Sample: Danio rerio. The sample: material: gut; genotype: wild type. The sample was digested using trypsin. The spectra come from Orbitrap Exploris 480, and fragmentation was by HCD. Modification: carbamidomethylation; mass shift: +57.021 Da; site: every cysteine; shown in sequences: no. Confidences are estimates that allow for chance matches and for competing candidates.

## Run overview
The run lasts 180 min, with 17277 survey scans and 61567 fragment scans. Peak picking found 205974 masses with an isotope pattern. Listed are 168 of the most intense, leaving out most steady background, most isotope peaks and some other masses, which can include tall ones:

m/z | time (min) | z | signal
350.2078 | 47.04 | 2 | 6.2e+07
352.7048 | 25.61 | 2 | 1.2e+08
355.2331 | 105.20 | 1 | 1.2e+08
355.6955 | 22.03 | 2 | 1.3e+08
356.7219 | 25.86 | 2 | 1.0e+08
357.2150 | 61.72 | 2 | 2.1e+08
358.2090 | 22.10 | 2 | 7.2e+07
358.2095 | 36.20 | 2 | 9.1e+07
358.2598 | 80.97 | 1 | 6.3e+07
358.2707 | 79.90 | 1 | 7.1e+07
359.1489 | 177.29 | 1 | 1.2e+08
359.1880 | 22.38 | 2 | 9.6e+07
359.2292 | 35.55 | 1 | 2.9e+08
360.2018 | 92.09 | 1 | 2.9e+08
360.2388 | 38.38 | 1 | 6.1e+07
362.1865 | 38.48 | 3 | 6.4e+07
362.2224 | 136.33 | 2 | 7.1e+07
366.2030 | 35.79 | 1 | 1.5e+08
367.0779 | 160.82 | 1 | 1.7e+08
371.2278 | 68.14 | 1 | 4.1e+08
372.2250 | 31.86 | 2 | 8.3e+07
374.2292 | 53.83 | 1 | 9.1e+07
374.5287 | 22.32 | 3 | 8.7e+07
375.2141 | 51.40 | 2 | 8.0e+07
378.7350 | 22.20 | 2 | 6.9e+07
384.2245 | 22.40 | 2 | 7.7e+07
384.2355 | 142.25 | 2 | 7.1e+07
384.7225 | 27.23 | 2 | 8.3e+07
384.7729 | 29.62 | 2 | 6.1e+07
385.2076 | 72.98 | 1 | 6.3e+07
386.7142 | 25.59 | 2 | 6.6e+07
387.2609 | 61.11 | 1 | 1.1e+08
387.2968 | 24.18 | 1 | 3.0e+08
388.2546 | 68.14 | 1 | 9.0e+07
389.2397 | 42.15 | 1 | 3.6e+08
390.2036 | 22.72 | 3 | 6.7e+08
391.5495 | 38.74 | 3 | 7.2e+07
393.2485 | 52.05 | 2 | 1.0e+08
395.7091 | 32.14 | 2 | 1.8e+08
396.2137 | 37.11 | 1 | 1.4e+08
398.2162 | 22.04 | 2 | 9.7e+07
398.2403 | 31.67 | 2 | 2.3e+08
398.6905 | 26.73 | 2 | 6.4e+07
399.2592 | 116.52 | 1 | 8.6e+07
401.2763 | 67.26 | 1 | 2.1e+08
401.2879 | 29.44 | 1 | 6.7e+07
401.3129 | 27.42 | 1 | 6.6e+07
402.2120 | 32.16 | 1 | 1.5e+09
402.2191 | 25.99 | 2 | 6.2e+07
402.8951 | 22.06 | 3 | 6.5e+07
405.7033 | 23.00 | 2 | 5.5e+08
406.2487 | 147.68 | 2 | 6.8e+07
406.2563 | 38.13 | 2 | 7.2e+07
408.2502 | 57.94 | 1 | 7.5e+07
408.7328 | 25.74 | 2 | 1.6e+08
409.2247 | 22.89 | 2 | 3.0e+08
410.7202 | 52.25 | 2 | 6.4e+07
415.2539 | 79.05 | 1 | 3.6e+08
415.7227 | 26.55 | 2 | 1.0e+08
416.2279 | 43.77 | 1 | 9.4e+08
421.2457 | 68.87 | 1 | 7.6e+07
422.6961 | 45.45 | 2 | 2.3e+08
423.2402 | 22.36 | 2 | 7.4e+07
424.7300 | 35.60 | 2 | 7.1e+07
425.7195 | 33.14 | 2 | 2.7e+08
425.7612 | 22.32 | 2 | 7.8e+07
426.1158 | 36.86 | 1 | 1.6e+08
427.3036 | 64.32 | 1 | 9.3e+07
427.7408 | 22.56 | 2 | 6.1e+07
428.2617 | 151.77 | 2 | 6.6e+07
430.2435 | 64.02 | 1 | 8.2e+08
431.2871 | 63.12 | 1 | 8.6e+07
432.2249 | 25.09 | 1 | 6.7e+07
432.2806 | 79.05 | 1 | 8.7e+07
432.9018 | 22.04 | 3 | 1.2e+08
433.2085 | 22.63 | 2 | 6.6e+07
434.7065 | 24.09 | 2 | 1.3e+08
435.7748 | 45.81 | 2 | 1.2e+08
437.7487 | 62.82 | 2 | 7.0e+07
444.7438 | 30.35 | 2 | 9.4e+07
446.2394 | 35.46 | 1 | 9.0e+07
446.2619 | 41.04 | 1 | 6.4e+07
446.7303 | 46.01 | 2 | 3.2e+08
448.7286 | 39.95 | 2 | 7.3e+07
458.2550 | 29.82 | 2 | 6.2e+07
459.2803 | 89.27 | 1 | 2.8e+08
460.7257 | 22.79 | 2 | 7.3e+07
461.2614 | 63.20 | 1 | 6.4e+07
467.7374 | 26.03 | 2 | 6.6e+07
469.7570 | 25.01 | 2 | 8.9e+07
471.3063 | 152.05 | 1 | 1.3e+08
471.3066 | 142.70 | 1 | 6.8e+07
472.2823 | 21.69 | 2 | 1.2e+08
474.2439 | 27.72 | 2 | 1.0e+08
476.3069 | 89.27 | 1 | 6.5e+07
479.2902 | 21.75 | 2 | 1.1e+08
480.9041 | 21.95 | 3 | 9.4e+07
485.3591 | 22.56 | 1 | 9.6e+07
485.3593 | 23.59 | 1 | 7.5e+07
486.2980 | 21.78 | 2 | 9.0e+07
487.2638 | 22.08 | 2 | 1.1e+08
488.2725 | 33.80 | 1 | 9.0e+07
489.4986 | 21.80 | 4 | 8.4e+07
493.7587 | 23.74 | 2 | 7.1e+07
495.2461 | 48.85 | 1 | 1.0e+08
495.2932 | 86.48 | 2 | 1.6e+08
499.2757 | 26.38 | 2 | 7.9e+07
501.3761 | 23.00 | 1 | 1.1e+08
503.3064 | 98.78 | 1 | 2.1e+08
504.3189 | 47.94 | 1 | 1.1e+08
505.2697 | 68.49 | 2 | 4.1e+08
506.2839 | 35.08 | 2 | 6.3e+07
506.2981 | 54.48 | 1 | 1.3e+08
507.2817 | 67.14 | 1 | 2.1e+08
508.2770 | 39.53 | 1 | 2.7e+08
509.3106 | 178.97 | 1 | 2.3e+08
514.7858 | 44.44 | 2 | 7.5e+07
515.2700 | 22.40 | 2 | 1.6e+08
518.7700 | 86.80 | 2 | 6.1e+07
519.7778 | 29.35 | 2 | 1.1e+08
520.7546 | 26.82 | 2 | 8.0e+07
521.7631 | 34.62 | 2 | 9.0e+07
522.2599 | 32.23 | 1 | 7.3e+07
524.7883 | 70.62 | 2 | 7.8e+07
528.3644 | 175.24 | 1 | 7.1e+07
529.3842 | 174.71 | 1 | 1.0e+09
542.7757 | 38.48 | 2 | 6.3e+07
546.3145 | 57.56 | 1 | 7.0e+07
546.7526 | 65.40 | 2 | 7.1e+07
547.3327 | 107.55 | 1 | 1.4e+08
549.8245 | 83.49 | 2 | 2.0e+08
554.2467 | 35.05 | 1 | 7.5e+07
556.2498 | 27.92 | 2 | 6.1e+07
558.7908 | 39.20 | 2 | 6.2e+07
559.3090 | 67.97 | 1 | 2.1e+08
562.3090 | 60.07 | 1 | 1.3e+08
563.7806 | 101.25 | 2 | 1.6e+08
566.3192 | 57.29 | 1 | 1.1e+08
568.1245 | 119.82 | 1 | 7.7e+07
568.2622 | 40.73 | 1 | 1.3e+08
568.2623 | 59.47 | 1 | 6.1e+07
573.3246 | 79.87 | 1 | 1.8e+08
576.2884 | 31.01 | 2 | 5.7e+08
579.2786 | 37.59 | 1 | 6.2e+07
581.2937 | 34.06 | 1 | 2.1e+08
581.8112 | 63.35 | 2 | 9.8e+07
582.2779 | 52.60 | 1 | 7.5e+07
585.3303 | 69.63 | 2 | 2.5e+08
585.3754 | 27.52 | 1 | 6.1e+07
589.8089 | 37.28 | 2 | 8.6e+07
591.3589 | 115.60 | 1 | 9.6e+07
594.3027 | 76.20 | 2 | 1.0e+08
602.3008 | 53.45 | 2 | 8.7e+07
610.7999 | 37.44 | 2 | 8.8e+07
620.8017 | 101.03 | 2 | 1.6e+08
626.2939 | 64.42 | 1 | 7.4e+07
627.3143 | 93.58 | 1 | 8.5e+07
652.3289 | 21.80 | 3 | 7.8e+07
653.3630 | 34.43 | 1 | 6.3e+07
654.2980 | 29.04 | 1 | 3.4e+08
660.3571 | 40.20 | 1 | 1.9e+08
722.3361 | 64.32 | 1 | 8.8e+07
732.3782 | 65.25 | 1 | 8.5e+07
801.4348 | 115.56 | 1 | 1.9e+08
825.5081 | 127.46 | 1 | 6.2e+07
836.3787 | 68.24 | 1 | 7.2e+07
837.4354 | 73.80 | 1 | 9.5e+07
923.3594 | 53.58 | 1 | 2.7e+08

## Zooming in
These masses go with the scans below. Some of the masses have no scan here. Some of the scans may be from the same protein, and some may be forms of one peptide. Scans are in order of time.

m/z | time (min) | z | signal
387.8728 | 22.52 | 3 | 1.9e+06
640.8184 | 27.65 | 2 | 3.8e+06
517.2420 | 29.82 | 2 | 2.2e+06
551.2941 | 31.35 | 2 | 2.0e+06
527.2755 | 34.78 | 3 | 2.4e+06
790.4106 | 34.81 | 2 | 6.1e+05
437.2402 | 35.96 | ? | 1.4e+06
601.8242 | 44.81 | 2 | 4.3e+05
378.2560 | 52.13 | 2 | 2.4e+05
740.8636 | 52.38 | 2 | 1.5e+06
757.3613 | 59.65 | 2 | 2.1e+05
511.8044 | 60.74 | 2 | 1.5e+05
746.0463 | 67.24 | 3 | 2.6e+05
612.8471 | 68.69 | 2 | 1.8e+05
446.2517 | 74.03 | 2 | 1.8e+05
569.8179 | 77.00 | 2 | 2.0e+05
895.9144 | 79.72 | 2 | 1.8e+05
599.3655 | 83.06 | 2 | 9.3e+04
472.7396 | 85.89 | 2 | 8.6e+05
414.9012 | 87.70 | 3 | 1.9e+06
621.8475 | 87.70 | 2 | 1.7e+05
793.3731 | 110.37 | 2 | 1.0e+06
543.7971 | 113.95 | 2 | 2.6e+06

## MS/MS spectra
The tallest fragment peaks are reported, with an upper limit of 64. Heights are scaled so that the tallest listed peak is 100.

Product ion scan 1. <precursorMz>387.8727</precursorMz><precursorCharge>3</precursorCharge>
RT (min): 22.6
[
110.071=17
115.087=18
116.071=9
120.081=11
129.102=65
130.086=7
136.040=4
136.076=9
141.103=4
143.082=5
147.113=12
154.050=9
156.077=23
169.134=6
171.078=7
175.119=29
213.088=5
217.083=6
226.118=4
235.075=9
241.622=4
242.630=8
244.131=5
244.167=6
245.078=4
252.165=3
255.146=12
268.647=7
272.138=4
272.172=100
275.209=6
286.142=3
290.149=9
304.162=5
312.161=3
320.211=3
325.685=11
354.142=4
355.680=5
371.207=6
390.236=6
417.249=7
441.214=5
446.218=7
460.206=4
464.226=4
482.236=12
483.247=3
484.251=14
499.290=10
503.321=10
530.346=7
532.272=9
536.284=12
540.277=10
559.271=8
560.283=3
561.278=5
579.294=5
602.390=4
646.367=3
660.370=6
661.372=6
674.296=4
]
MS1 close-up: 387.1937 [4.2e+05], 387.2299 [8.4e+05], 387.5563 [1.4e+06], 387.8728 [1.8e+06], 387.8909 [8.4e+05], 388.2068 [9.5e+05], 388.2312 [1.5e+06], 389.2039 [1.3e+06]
Possible sequences:
1. KHTDPVPDPR, 0.98
Labelled peaks: [(175.119, "y1 +R"), (272.172, "y2 +P"), (484.251, "y4 +PD"), (242.630, "y4++"), (482.236, "b4"), (241.622, "b4++"), (579.294, "b5 +P"), (290.149, "b5++"), (255.146, "y2-NH3"), (464.226, "b4-H2O"), (561.278, "b5-H2O"), (354.142, "internal-HTD"), (110.071, "imm H")]

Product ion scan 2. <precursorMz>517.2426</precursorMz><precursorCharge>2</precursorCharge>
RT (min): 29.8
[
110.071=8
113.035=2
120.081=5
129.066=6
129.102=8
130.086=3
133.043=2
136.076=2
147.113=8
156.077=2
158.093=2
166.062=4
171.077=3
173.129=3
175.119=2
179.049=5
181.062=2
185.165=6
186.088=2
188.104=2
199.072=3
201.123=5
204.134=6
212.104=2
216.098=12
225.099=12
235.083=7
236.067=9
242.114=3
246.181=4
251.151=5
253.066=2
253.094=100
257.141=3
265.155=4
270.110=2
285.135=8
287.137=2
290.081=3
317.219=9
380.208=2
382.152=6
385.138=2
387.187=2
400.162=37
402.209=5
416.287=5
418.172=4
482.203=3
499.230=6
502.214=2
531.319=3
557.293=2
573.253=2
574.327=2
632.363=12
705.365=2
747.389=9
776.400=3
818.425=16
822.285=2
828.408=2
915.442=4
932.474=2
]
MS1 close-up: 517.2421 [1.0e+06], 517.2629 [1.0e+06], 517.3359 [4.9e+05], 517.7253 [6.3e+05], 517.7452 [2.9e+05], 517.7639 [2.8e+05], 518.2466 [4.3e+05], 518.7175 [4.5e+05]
Possible sequences:
1. QGCNQDAIK, 0.45
Labelled peaks: [(147.113, "y1 +K"), (574.327, "y5"), (186.088, "b2 +QG"), (129.102, "y1-H2O"), (130.086, "y1-NH3"), (557.293, "y5-NH3"), (158.093, "a2"), (133.043, "imm C(cam)")]

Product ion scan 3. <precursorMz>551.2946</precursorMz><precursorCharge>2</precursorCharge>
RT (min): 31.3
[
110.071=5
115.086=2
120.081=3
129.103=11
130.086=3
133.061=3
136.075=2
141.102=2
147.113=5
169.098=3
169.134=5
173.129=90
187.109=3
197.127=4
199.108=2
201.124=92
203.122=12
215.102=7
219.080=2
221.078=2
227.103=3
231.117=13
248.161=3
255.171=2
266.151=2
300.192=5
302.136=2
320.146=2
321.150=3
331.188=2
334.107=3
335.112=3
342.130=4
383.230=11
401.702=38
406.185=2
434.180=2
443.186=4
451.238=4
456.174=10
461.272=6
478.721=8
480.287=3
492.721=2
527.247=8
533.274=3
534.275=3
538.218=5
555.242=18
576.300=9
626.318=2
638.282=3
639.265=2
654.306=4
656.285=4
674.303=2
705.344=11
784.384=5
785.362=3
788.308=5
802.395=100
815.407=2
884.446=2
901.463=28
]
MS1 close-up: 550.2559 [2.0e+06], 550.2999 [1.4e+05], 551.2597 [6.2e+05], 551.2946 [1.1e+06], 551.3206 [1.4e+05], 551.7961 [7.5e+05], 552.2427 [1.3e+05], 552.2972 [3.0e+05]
Possible sequences:
1. TVVPEDNVTK, 0.99
Labelled peaks: [(147.113, "y1 +K"), (248.161, "y2 +T"), (461.272, "y4 +NV"), (576.300, "y5 +D"), (705.344, "y6 +E"), (802.395, "y7 +P"), (401.702, "y7++"), (901.463, "y8 +V"), (451.238, "y8++"), (201.124, "b2 +TV"), (300.192, "b3 +V"), (129.103, "y1-H2O"), (130.086, "y1-NH3"), (784.384, "y7-H2O"), (785.362, "y7-NH3"), (173.129, "a2"), (169.134, "internal-VP-CO"), (197.127, "internal-VP"), (199.108, "internal-PE-CO"), (227.103, "internal-PE"), (342.130, "internal-PED"), (456.174, "internal-PEDN"), (555.242, "internal-PEDNV"), (656.285, "internal-PEDNVT")]

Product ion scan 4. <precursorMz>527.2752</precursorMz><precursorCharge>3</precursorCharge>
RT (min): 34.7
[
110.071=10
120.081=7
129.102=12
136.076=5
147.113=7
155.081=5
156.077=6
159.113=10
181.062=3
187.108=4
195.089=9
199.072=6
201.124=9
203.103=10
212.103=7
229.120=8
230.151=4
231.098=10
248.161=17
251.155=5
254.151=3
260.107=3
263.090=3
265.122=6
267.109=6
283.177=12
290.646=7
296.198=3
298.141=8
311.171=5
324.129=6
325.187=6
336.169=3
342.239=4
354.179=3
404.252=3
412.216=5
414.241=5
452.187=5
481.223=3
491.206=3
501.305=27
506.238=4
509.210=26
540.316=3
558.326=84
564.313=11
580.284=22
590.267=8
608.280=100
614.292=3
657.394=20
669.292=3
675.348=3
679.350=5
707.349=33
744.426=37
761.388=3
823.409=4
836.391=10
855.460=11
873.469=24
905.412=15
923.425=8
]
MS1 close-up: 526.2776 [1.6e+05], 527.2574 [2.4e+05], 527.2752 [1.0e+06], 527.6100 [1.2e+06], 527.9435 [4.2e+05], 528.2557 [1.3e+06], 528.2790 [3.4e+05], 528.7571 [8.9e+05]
Possible sequences:
1. GHEGAGVVESVGPGVTK, 0.99
Labelled peaks: [(147.113, "y1 +K"), (248.161, "y2 +T"), (404.252, "y4 +GV"), (501.305, "y5 +P"), (251.155, "y5++"), (558.326, "y6 +G"), (657.394, "y7 +V"), (744.426, "y8 +S"), (873.469, "y9 +E"), (195.089, "b2 +GH"), (324.129, "b3 +E"), (452.187, "b5 +GA"), (509.210, "b6 +G"), (608.280, "b7 +V"), (707.349, "b8 +V"), (354.179, "b8++"), (836.391, "b9 +E"), (923.425, "b10 +S"), (129.102, "y1-H2O"), (230.151, "y2-H2O"), (540.316, "y6-H2O"), (855.460, "y9-H2O"), (590.267, "b7-H2O"), (905.412, "b10-H2O"), (580.284, "a7"), (679.350, "a8"), (155.081, "internal-GP"), (159.113, "internal-SV-CO"), (187.108, "internal-SV"), (201.124, "internal-VT"), (212.103, "internal-GPG"), (229.120, "internal-VE"), (254.151, "internal-VGP"), (267.109, "internal-HE"), (311.171, "internal-VGPG"), (110.071, "imm H")]

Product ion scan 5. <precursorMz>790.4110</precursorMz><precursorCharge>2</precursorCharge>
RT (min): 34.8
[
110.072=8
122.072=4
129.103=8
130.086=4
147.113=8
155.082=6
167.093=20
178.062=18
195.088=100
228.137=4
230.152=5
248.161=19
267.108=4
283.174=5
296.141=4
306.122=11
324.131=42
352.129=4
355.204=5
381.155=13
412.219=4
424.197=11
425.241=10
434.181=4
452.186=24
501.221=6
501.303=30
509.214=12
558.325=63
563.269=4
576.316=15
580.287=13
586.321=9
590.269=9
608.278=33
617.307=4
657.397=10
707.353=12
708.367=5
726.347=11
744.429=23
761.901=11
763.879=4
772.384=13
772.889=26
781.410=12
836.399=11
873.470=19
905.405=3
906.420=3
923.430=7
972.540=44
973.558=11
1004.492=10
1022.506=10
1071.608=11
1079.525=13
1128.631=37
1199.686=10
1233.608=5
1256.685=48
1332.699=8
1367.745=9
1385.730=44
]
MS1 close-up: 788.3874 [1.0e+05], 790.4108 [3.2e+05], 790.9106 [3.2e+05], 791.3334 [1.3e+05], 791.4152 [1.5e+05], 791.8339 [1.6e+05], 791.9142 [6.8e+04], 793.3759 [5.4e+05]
The same neutral mass as scan 4, in a different charge state and at about the same time. Recurring here: that scan's b10, y1, y2, y5, y6, y7, y8 and y9.
Possible sequences:
1. GHEGAGVVESVGPGVTK, 0.99
Labelled peaks: [(147.113, "y1 +K"), (248.161, "y2 +T"), (501.303, "y5 +PGV"), (558.325, "y6 +G"), (657.397, "y7 +V"), (744.429, "y8 +S"), (873.470, "y9 +E"), (972.540, "y10 +V"), (1071.608, "y11 +V"), (1128.631, "y12 +G"), (1199.686, "y13 +A"), (1256.685, "y14 +G"), (1385.730, "y15 +E"), (761.901, "y16++ +H"), (195.088, "b2 +GH"), (324.131, "b3 +E"), (381.155, "b4 +G"), (452.186, "b5 +A"), (509.214, "b6 +G"), (608.278, "b7 +V"), (707.353, "b8 +V"), (836.399, "b9 +E"), (923.430, "b10 +S"), (1022.506, "b11 +V"), (1079.525, "b12 +G"), (1233.608, "b14 +PG"), (617.307, "b14++"), (129.103, "y1-H2O"), (130.086, "y1-NH3"), (230.152, "y2-H2O"), (306.122, "b3-H2O"), (434.181, "b5-H2O"), (590.269, "b7-H2O"), (905.405, "b10-H2O"), (1004.492, "b11-H2O"), (167.093, "a2"), (424.197, "a5"), (580.287, "a7"), (781.410, "prec-H2O++"), (155.082, "internal-GP"), (228.137, "internal-AGV"), (267.108, "internal-HE"), (110.072, "imm H")]

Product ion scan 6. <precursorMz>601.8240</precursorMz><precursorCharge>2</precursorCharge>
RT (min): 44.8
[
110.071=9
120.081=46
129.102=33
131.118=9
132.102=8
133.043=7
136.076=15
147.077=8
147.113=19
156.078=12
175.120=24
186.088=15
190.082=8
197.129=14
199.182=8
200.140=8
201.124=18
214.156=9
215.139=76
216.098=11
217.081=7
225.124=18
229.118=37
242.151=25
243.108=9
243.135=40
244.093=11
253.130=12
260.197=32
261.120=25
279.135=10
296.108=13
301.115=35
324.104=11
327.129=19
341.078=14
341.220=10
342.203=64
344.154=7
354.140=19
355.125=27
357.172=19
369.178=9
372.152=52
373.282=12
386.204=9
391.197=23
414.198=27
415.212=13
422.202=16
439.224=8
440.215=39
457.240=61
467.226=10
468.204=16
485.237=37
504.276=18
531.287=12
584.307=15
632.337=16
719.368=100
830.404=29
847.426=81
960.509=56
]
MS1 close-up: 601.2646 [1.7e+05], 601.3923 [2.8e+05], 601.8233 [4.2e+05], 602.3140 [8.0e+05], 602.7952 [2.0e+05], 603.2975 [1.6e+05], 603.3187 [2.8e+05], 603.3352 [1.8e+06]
Possible sequences:
1. EIIQSQITDR, 0.99
Labelled peaks: [(175.120, "y1 +R"), (391.197, "y3 +TD"), (504.276, "y4 +I"), (632.337, "y5 +Q"), (719.368, "y6 +S"), (847.426, "y7 +Q"), (960.509, "y8 +I"), (243.135, "b2 +EI"), (830.404, "y7-NH3"), (415.212, "y7-H2O++"), (225.124, "b2-H2O"), (215.139, "a2"), (344.154, "internal-QSQ"), (457.240, "internal-IQSQ")]

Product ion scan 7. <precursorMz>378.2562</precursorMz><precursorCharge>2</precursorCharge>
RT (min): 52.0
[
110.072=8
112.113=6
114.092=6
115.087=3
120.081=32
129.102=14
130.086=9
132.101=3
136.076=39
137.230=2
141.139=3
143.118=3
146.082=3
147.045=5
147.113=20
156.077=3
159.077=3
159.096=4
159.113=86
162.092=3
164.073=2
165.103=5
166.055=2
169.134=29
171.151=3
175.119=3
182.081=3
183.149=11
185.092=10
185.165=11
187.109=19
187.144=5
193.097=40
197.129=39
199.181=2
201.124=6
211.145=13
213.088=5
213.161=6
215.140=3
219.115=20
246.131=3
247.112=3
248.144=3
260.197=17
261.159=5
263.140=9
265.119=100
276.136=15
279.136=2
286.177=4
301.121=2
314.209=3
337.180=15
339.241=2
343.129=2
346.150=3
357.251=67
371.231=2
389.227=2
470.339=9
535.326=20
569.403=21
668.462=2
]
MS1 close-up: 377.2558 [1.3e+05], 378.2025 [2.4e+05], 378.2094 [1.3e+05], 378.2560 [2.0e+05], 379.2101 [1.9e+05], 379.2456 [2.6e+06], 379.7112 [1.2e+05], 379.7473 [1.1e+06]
Possible sequences:
1. SVVIPIK, 0.99
Labelled peaks: [(147.113, "y1 +K"), (260.197, "y2 +I"), (357.251, "y3 +P"), (470.339, "y4 +I"), (569.403, "y5 +V"), (187.109, "b2 +SV"), (286.177, "b3 +V"), (129.102, "y1-H2O"), (130.086, "y1-NH3"), (339.241, "y3-H2O"), (159.113, "a2")]

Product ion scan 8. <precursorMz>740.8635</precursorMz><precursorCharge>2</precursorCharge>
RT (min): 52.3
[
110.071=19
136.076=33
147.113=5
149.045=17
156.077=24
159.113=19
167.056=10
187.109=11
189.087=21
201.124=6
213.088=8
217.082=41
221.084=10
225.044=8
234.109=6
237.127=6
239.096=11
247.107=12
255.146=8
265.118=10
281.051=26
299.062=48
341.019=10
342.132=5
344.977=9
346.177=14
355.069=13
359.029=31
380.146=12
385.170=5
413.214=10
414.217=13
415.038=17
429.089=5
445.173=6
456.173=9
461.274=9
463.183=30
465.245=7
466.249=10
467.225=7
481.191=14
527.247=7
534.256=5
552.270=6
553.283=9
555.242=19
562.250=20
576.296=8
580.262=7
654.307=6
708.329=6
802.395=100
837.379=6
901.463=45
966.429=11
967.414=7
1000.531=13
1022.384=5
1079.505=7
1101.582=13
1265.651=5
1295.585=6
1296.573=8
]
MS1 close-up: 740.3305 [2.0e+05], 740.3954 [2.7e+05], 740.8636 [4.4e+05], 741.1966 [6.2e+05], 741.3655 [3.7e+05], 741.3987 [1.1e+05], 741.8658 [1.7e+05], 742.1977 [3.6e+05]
Compared with scan 3, this peptide measures about 379.14 Da heavier. Shared peaks include scan 3's y1, y4, y5, y7 and y8. Moved by the same mass: scan 3's b2 to 580.262 (b5 here).
Possible sequences:
1. SEYTVVPEDNVTK, 0.99
Labelled peaks: [(147.113, "y1 +K"), (461.274, "y4 +NVT"), (576.296, "y5 +D"), (802.395, "y7 +PE"), (901.463, "y8 +V"), (1000.531, "y9 +V"), (1101.582, "y10 +T"), (217.082, "b2 +SE"), (380.146, "b3 +Y"), (481.191, "b4 +T"), (580.262, "b5 +V"), (463.183, "b4-H2O"), (562.250, "b5-H2O"), (189.087, "a2"), (552.270, "a5"), (201.124, "internal-TV"), (247.107, "internal-YT-H2O"), (265.118, "internal-YT"), (342.132, "internal-PED"), (456.173, "internal-PEDN"), (555.242, "internal-PEDNV"), (136.076, "imm Y")]

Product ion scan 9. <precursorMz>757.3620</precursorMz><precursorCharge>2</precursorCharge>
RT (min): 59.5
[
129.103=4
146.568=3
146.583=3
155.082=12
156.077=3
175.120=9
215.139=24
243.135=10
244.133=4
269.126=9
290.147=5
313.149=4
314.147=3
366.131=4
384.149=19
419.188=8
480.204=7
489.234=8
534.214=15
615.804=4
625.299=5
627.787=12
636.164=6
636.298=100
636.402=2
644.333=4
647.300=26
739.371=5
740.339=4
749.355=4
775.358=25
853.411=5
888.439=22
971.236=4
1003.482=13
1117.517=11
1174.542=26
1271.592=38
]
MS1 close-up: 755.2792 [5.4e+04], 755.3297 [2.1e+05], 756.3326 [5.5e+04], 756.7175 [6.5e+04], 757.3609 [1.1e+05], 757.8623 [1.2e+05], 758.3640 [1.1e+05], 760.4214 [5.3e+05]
Possible sequences:
1. IEPGNDLQLDEDR, 0.99
Labelled peaks: [(175.120, "y1 +R"), (290.147, "y2 +D"), (419.188, "y3 +E"), (534.214, "y4 +D"), (647.300, "y5 +L"), (775.358, "y6 +Q"), (888.439, "y7 +L"), (1003.482, "y8 +D"), (1117.517, "y9 +N"), (1174.542, "y10 +G"), (1271.592, "y11 +P"), (636.298, "y11++"), (243.135, "b2 +IE"), (739.371, "b7"), (627.787, "y11-NH3++"), (215.139, "a2"), (155.082, "internal-PG"), (269.126, "internal-PGN"), (625.299, "internal-PGNDLQ")]

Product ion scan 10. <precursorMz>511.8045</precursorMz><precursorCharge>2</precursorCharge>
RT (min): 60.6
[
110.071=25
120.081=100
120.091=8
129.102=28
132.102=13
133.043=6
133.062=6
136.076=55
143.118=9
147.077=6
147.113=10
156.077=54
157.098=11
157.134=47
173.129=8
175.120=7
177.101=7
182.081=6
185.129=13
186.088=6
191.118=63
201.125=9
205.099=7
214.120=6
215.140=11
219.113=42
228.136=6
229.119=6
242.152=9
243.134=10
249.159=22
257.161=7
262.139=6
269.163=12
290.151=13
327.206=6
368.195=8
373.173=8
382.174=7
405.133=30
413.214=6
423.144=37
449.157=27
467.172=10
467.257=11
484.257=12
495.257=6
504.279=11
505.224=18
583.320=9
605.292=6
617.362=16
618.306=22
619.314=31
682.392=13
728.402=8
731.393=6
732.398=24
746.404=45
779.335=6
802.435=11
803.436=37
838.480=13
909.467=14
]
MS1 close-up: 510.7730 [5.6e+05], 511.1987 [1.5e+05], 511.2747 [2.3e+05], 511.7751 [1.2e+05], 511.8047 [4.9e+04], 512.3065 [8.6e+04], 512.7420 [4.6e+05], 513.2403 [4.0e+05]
Possible sequences:
1. AIGVVVATGVH, 0.95
Labelled peaks: [(156.077, "y1 +H"), (413.214, "y4 +TGV"), (484.257, "y5 +A"), (583.320, "y6 +V"), (682.392, "y7 +V"), (838.480, "y9 +GV"), (185.129, "b2 +AI"), (242.152, "b3 +G"), (157.134, "a2"), (110.071, "imm H")]

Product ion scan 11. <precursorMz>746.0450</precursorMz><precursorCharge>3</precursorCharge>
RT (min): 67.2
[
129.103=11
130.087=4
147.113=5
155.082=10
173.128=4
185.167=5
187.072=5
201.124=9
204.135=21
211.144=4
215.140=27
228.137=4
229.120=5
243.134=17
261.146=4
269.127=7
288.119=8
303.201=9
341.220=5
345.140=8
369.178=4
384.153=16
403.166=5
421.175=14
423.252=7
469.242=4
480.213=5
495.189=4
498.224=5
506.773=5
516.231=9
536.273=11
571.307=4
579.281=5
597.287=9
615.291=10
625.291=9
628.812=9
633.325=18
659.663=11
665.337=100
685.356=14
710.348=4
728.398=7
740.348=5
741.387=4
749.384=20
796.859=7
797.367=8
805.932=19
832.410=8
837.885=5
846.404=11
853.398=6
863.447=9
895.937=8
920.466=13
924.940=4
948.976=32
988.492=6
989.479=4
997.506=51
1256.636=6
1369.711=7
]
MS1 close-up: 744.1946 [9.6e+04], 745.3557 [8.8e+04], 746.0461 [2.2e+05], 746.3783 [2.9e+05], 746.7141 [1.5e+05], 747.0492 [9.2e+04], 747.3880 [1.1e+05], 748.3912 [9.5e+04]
Relative to scan 9, the neutral mass is about 722.40 Da heavier. Recurring here: scan 9's b2. Moved by the same mass, divided by the ion's charge: that scan's y4 to 1256.636 (y13 here), y5 to 1369.711 (y14 here), y11++ to 997.506 (y20++ here).
Possible sequences:
1. IEPGNDLQLDEDRGPAGGVVGK, 0.99
Labelled peaks: [(147.113, "y1 +K"), (204.135, "y2 +G"), (303.201, "y3 +V"), (506.773, "y11++"), (571.307, "y12++ +E"), (1256.636, "y13 +D"), (628.812, "y13++"), (1369.711, "y14 +L"), (685.356, "y14++"), (749.384, "y15++ +Q"), (805.932, "y16++ +L"), (863.447, "y17++ +D"), (920.466, "y18++ +N"), (948.976, "y19++ +G"), (997.506, "y20++ +P"), (665.337, "y20+++"), (243.134, "b2 +IE"), (129.103, "y1-H2O"), (130.087, "y1-NH3"), (988.492, "y20-H2O++"), (215.140, "a2"), (155.082, "internal-PG"), (201.124, "internal-DL-CO"), (229.120, "internal-DL"), (269.127, "internal-PGN"), (384.153, "internal-PGND")]

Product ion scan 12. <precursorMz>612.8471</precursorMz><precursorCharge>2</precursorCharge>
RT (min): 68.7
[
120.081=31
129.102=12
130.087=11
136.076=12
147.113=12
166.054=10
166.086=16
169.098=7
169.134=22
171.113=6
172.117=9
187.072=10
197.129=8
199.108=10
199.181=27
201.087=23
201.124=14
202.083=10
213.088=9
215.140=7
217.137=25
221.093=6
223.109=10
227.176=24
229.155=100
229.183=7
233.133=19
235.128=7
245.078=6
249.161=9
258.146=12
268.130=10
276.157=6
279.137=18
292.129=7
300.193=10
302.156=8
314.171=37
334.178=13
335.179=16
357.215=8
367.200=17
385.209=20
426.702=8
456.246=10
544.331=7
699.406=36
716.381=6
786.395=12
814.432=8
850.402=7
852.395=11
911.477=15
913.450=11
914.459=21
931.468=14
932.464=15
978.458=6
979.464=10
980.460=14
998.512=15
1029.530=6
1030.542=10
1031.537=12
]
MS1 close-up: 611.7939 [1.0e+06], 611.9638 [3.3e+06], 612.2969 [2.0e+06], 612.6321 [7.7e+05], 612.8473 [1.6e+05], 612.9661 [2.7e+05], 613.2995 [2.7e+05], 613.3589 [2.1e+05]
Possible sequences:
1. ILSPDPNLEVK, 0.98
Labelled peaks: [(147.113, "y1 +K"), (699.406, "y6"), (814.432, "y7 +D"), (911.477, "y8 +P"), (456.246, "y8++"), (998.512, "y9 +S"), (227.176, "b2 +IL"), (129.102, "y1-H2O"), (130.087, "y1-NH3"), (229.155, "y2-NH3"), (357.215, "y3-H2O"), (199.181, "a2")]

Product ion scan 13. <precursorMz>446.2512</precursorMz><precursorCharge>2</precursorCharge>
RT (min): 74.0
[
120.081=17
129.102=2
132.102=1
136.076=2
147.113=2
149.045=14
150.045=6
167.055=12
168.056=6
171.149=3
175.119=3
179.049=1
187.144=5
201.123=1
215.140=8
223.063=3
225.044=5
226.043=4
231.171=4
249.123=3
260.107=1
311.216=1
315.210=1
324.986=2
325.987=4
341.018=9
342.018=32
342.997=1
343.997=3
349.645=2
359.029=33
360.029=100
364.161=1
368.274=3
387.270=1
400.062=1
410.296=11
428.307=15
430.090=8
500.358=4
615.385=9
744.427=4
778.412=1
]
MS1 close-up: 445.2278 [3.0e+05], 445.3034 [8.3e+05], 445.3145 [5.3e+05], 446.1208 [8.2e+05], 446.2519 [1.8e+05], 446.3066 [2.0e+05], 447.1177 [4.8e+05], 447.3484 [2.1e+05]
Possible sequences:
1. FEDLLVR, 0.85
Labelled peaks: [(175.119, "y1 +R"), (387.270, "y3 +LV"), (500.358, "y4 +L"), (615.385, "y5 +D"), (744.427, "y6 +E"), (249.123, "a2"), (120.081, "imm F")]

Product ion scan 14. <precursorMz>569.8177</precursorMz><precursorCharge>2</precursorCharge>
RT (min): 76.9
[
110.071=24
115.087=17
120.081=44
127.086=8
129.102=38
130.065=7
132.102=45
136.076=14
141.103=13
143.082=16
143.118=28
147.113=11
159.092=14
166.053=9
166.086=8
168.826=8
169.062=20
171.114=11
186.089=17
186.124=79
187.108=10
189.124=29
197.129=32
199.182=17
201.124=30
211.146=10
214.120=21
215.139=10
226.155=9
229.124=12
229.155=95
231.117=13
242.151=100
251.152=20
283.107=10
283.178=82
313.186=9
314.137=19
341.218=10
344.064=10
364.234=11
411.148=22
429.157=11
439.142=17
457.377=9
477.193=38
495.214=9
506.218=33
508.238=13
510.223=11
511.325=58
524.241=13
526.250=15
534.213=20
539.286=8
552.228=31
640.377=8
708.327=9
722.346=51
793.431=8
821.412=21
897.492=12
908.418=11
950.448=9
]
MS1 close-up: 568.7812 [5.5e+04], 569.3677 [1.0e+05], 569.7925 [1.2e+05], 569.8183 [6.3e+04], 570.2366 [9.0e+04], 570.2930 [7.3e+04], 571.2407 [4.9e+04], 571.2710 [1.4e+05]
Possible sequences:
1. AAVAWEPGKPL, 0.99
Labelled peaks: [(132.102, "y1 +L"), (229.155, "y2 +P"), (511.325, "y5 +PGK"), (897.492, "y8 +AWE"), (143.082, "b2 +AA"), (242.151, "b3 +V"), (313.186, "b4 +A"), (211.146, "y2-H2O"), (115.087, "a2"), (283.178, "internal-PGK"), (159.092, "imm W")]

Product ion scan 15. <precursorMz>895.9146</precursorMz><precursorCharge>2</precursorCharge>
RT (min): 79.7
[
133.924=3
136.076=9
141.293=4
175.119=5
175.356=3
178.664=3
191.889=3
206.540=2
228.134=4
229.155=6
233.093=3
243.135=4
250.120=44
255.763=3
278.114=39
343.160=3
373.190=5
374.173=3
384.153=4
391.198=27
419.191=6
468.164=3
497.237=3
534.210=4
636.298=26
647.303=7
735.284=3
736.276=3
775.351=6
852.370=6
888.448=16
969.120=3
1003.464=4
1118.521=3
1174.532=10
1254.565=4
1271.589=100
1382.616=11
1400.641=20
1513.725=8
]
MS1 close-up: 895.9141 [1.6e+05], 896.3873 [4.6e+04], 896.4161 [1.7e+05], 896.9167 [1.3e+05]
Relative to scan 9, the neutral mass is about 277.11 Da heavier. Recurring here: that scan's y4, y5, y6, y7, y8, y10, y11 and y11++.
Possible sequences:
1. NYIEPGNDLQLDEDR, 0.99
Labelled peaks: [(175.119, "y1 +R"), (419.191, "y3 +ED"), (534.210, "y4 +D"), (647.303, "y5 +L"), (775.351, "y6 +Q"), (888.448, "y7 +L"), (1003.464, "y8 +D"), (1174.532, "y10 +GN"), (1271.589, "y11 +P"), (636.298, "y11++"), (1400.641, "y12 +E"), (1513.725, "y13 +I"), (278.114, "b2 +NY"), (391.198, "b3 +I"), (1254.565, "y11-NH3"), (1382.616, "y12-H2O"), (373.190, "b3-H2O"), (374.173, "b3-NH3"), (250.120, "a2"), (243.135, "internal-IE"), (343.160, "internal-NDL"), (384.153, "internal-PGND"), (497.237, "internal-PGNDL"), (136.076, "imm Y")]

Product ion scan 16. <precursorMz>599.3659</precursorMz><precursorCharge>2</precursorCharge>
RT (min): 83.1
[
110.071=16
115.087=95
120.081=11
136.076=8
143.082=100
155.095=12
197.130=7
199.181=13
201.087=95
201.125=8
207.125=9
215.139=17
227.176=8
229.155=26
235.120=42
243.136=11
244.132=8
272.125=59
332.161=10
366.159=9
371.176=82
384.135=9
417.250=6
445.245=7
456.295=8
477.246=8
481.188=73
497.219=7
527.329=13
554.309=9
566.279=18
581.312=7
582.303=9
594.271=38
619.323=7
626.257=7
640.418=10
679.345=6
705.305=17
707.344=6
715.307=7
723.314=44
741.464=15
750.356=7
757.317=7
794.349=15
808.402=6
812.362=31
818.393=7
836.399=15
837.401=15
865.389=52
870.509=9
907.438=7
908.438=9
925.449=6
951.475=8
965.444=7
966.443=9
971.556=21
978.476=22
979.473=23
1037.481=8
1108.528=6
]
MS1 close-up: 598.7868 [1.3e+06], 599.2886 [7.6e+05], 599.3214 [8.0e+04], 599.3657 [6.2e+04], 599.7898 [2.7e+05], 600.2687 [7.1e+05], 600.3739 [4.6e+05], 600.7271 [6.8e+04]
Possible sequences:
1. LLTETIAPAIR, 0.90
Labelled peaks: [(456.295, "y4"), (527.329, "y5 +A"), (640.418, "y6 +I"), (741.464, "y7 +T"), (870.509, "y8 +E"), (971.556, "y9 +T"), (227.176, "b2 +LL"), (199.181, "a2")]

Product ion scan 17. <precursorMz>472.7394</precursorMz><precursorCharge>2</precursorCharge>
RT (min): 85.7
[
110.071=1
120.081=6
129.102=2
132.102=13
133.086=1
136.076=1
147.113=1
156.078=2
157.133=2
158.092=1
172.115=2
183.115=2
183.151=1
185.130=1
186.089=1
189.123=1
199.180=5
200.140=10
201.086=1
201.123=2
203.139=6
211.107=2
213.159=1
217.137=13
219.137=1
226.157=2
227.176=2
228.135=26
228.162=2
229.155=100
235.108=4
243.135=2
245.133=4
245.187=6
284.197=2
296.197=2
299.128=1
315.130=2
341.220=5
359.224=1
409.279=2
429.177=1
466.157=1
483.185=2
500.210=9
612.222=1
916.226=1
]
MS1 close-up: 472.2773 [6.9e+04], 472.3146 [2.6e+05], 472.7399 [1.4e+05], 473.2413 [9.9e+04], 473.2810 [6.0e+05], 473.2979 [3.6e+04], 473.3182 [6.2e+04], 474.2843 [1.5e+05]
Possible sequences:
1. NAENAIEAL, 0.90
Labelled peaks: [(132.102, "y1 +L"), (203.139, "y2 +A"), (186.089, "b2 +NA"), (315.130, "b3 +E"), (429.177, "b4 +N"), (500.210, "b5 +A"), (185.130, "y2-H2O"), (483.185, "b5-NH3"), (158.092, "a2")]

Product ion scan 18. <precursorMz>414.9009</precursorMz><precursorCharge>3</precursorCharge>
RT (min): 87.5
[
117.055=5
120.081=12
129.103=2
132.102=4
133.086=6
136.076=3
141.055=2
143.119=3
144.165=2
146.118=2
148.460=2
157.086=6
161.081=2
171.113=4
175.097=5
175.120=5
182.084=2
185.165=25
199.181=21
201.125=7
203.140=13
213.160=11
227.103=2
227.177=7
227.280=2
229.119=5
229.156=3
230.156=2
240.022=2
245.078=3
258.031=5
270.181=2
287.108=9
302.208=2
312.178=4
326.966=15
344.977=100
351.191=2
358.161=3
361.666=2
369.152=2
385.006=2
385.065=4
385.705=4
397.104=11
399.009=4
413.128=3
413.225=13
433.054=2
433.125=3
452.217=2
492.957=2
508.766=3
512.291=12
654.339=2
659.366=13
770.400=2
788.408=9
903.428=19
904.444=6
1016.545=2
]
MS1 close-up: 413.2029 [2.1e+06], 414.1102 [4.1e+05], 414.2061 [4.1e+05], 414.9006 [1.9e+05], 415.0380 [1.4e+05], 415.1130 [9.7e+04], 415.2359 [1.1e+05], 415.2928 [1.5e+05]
Possible sequences:
1. ILLDEFVTHR, 0.99
Labelled peaks: [(175.120, "y1 +R"), (312.178, "y2 +H"), (413.225, "y3 +T"), (512.291, "y4 +V"), (659.366, "y5 +F"), (788.408, "y6 +E"), (903.428, "y7 +D"), (452.217, "y7++"), (508.766, "y8++ +L"), (227.177, "b2 +IL"), (770.400, "y6-H2O"), (385.705, "y6-H2O++"), (199.181, "a2"), (358.161, "internal-LDE"), (120.081, "imm F")]

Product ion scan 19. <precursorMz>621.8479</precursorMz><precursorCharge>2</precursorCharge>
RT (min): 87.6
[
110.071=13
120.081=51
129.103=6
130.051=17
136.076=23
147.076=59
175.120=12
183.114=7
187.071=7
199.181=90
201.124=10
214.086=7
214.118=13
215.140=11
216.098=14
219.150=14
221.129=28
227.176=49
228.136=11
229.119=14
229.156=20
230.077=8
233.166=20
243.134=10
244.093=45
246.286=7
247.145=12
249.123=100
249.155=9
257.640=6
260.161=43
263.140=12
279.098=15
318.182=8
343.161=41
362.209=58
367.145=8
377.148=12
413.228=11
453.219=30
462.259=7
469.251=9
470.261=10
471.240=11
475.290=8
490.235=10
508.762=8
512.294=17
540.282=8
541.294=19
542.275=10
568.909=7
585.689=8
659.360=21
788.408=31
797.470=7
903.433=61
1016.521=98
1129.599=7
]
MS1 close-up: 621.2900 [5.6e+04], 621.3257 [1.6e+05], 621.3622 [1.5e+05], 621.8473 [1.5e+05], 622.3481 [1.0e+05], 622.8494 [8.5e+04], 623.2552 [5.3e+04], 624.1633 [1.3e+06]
Same neutral mass as scan 18, at another charge and at about the same time. Shared peaks include that scan's b2, y1, y3, y4, y5, y6, y7 and y8++.
Possible sequences:
1. ILLDEFVTHR, 0.99
Labelled peaks: [(175.120, "y1 +R"), (413.228, "y3 +TH"), (512.294, "y4 +V"), (659.360, "y5 +F"), (788.408, "y6 +E"), (903.433, "y7 +D"), (1016.521, "y8 +L"), (508.762, "y8++"), (1129.599, "y9 +L"), (227.176, "b2 +IL"), (199.181, "a2"), (110.071, "imm H"), (120.081, "imm F")]

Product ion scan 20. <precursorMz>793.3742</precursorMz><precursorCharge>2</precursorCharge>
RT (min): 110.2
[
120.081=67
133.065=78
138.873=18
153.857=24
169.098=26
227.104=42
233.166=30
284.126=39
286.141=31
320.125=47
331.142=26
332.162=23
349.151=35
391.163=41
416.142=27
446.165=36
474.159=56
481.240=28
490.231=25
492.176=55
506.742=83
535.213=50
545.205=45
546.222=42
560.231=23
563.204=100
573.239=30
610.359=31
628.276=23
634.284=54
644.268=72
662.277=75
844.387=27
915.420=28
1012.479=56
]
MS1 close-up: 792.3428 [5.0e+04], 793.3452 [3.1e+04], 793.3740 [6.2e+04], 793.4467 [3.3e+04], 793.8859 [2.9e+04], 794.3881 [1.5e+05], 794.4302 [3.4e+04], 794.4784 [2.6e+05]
Possible sequences:
1. SSPMAVPGPM(+15.99)GPMGPR picked at isotope +1, 0.40
2. SSPMAVPGPMGPM(+15.99)GPR picked at isotope +1, 0.15
Same sequence; the site is what is uncertain.
Labelled peaks (top candidate): [(915.420, "y9"), (1012.479, "y10 +P"), (506.742, "y10++")]

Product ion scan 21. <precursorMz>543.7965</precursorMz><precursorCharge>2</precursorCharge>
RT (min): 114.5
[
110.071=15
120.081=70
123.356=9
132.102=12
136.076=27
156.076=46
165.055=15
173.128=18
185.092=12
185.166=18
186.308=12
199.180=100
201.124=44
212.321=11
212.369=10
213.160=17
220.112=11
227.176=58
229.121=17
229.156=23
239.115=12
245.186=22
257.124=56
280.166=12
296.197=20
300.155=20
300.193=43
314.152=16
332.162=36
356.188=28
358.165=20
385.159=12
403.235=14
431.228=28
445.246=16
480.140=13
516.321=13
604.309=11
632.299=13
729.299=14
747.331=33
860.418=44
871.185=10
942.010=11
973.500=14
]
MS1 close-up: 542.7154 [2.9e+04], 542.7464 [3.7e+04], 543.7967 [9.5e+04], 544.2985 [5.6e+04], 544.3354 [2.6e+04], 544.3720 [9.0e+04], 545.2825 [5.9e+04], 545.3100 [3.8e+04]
Against scan 18, this peptide measures about 156.10 Da lighter. Shared peaks include that scan's b2. Moved by the same mass: that scan's y2 to 156.076 (y1 here), y3 to 257.124 (y2 here), y4 to 356.188 (y3 here), y6 to 632.299 (y5 here), y7 to 747.331 (y6 here).
Possible sequences:
1. ILLDEFVTH, 0.99
Labelled peaks: [(156.076, "y1 +H"), (257.124, "y2 +T"), (356.188, "y3 +V"), (632.299, "y5 +EF"), (747.331, "y6 +D"), (860.418, "y7 +L"), (973.500, "y8 +L"), (227.176, "b2 +IL"), (239.115, "y2-H2O"), (199.180, "a2"), (173.128, "internal-VT-CO"), (201.124, "internal-VT"), (110.071, "imm H"), (120.081, "imm F")]

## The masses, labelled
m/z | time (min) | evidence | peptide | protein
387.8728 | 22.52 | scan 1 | KHTDPVPDPR | si:dkey-28b4.8
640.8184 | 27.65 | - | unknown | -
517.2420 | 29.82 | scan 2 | QGCNQDAIK (only a guess) | col1a1a, if the peptide is right
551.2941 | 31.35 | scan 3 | TVVPEDNVTK | adh5l
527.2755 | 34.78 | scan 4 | GHEGAGVVESVGPGVTK | adh5l
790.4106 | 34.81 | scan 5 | GHEGAGVVESVGPGVTK | adh5l
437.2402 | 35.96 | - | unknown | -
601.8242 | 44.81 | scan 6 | EIIQSQITDR | esyt1b
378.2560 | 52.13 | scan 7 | SVVIPIK | esyt1b
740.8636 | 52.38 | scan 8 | SEYTVVPEDNVTK | adh5l
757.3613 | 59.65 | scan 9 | IEPGNDLQLDEDR | si:dkey-28b4.8
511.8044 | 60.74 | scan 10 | AIGVVVATGVH | si:dkey-28b4.8
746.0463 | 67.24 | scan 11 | IEPGNDLQLDEDRGPAGGVVGK | si:dkey-28b4.8
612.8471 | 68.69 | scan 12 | ILSPDPNLEVK | esyt1b
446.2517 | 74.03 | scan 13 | FEDLLVR | si:dkey-28b4.8
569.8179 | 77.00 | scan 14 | AAVAWEPGKPL | adh5l
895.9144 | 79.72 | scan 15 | NYIEPGNDLQLDEDR | si:dkey-28b4.8
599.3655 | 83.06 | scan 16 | LLTETIAPAIR | esyt1b
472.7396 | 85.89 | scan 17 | NAENAIEAL | si:dkey-28b4.8
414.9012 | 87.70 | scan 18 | ILLDEFVTHR | adh5l
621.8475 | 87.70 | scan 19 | ILLDEFVTHR | adh5l
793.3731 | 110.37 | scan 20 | SSPMAVPGPM(+15.99)GPMGPR picked at isotope +1 (only a guess) | col1a1a, if the peptide is right
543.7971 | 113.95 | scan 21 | ILLDEFVTH | adh5l

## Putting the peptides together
- Scans 1, 9, 10, 11, 13, 15 and 17: 7 peptides of Calcium-transporting ATPase (si:dkey-28b4.8, F1Q7N8). These scans cover residues 57-63, 111-119, 189-198, 219-229 and 997-1020 of its 1056 residues.
- Scans 3, 4, 5, 8, 14, 18, 19 and 21: 6 peptides of Alcohol dehydrogenase class-3-like isoform X1 (adh5l, A0AC58H5T9). These scans cover residues 15-25, 73-89, 154-166 and 346-355 of its 380 residues.
- Scans 6, 7, 12 and 16: 4 peptides of Extended synaptotagmin-1 isoform X1 (esyt1b, A0A8N7T8M6). These scans cover residues 146-156, 848-854, 1067-1076 and 1469-1479 of its 1827 residues.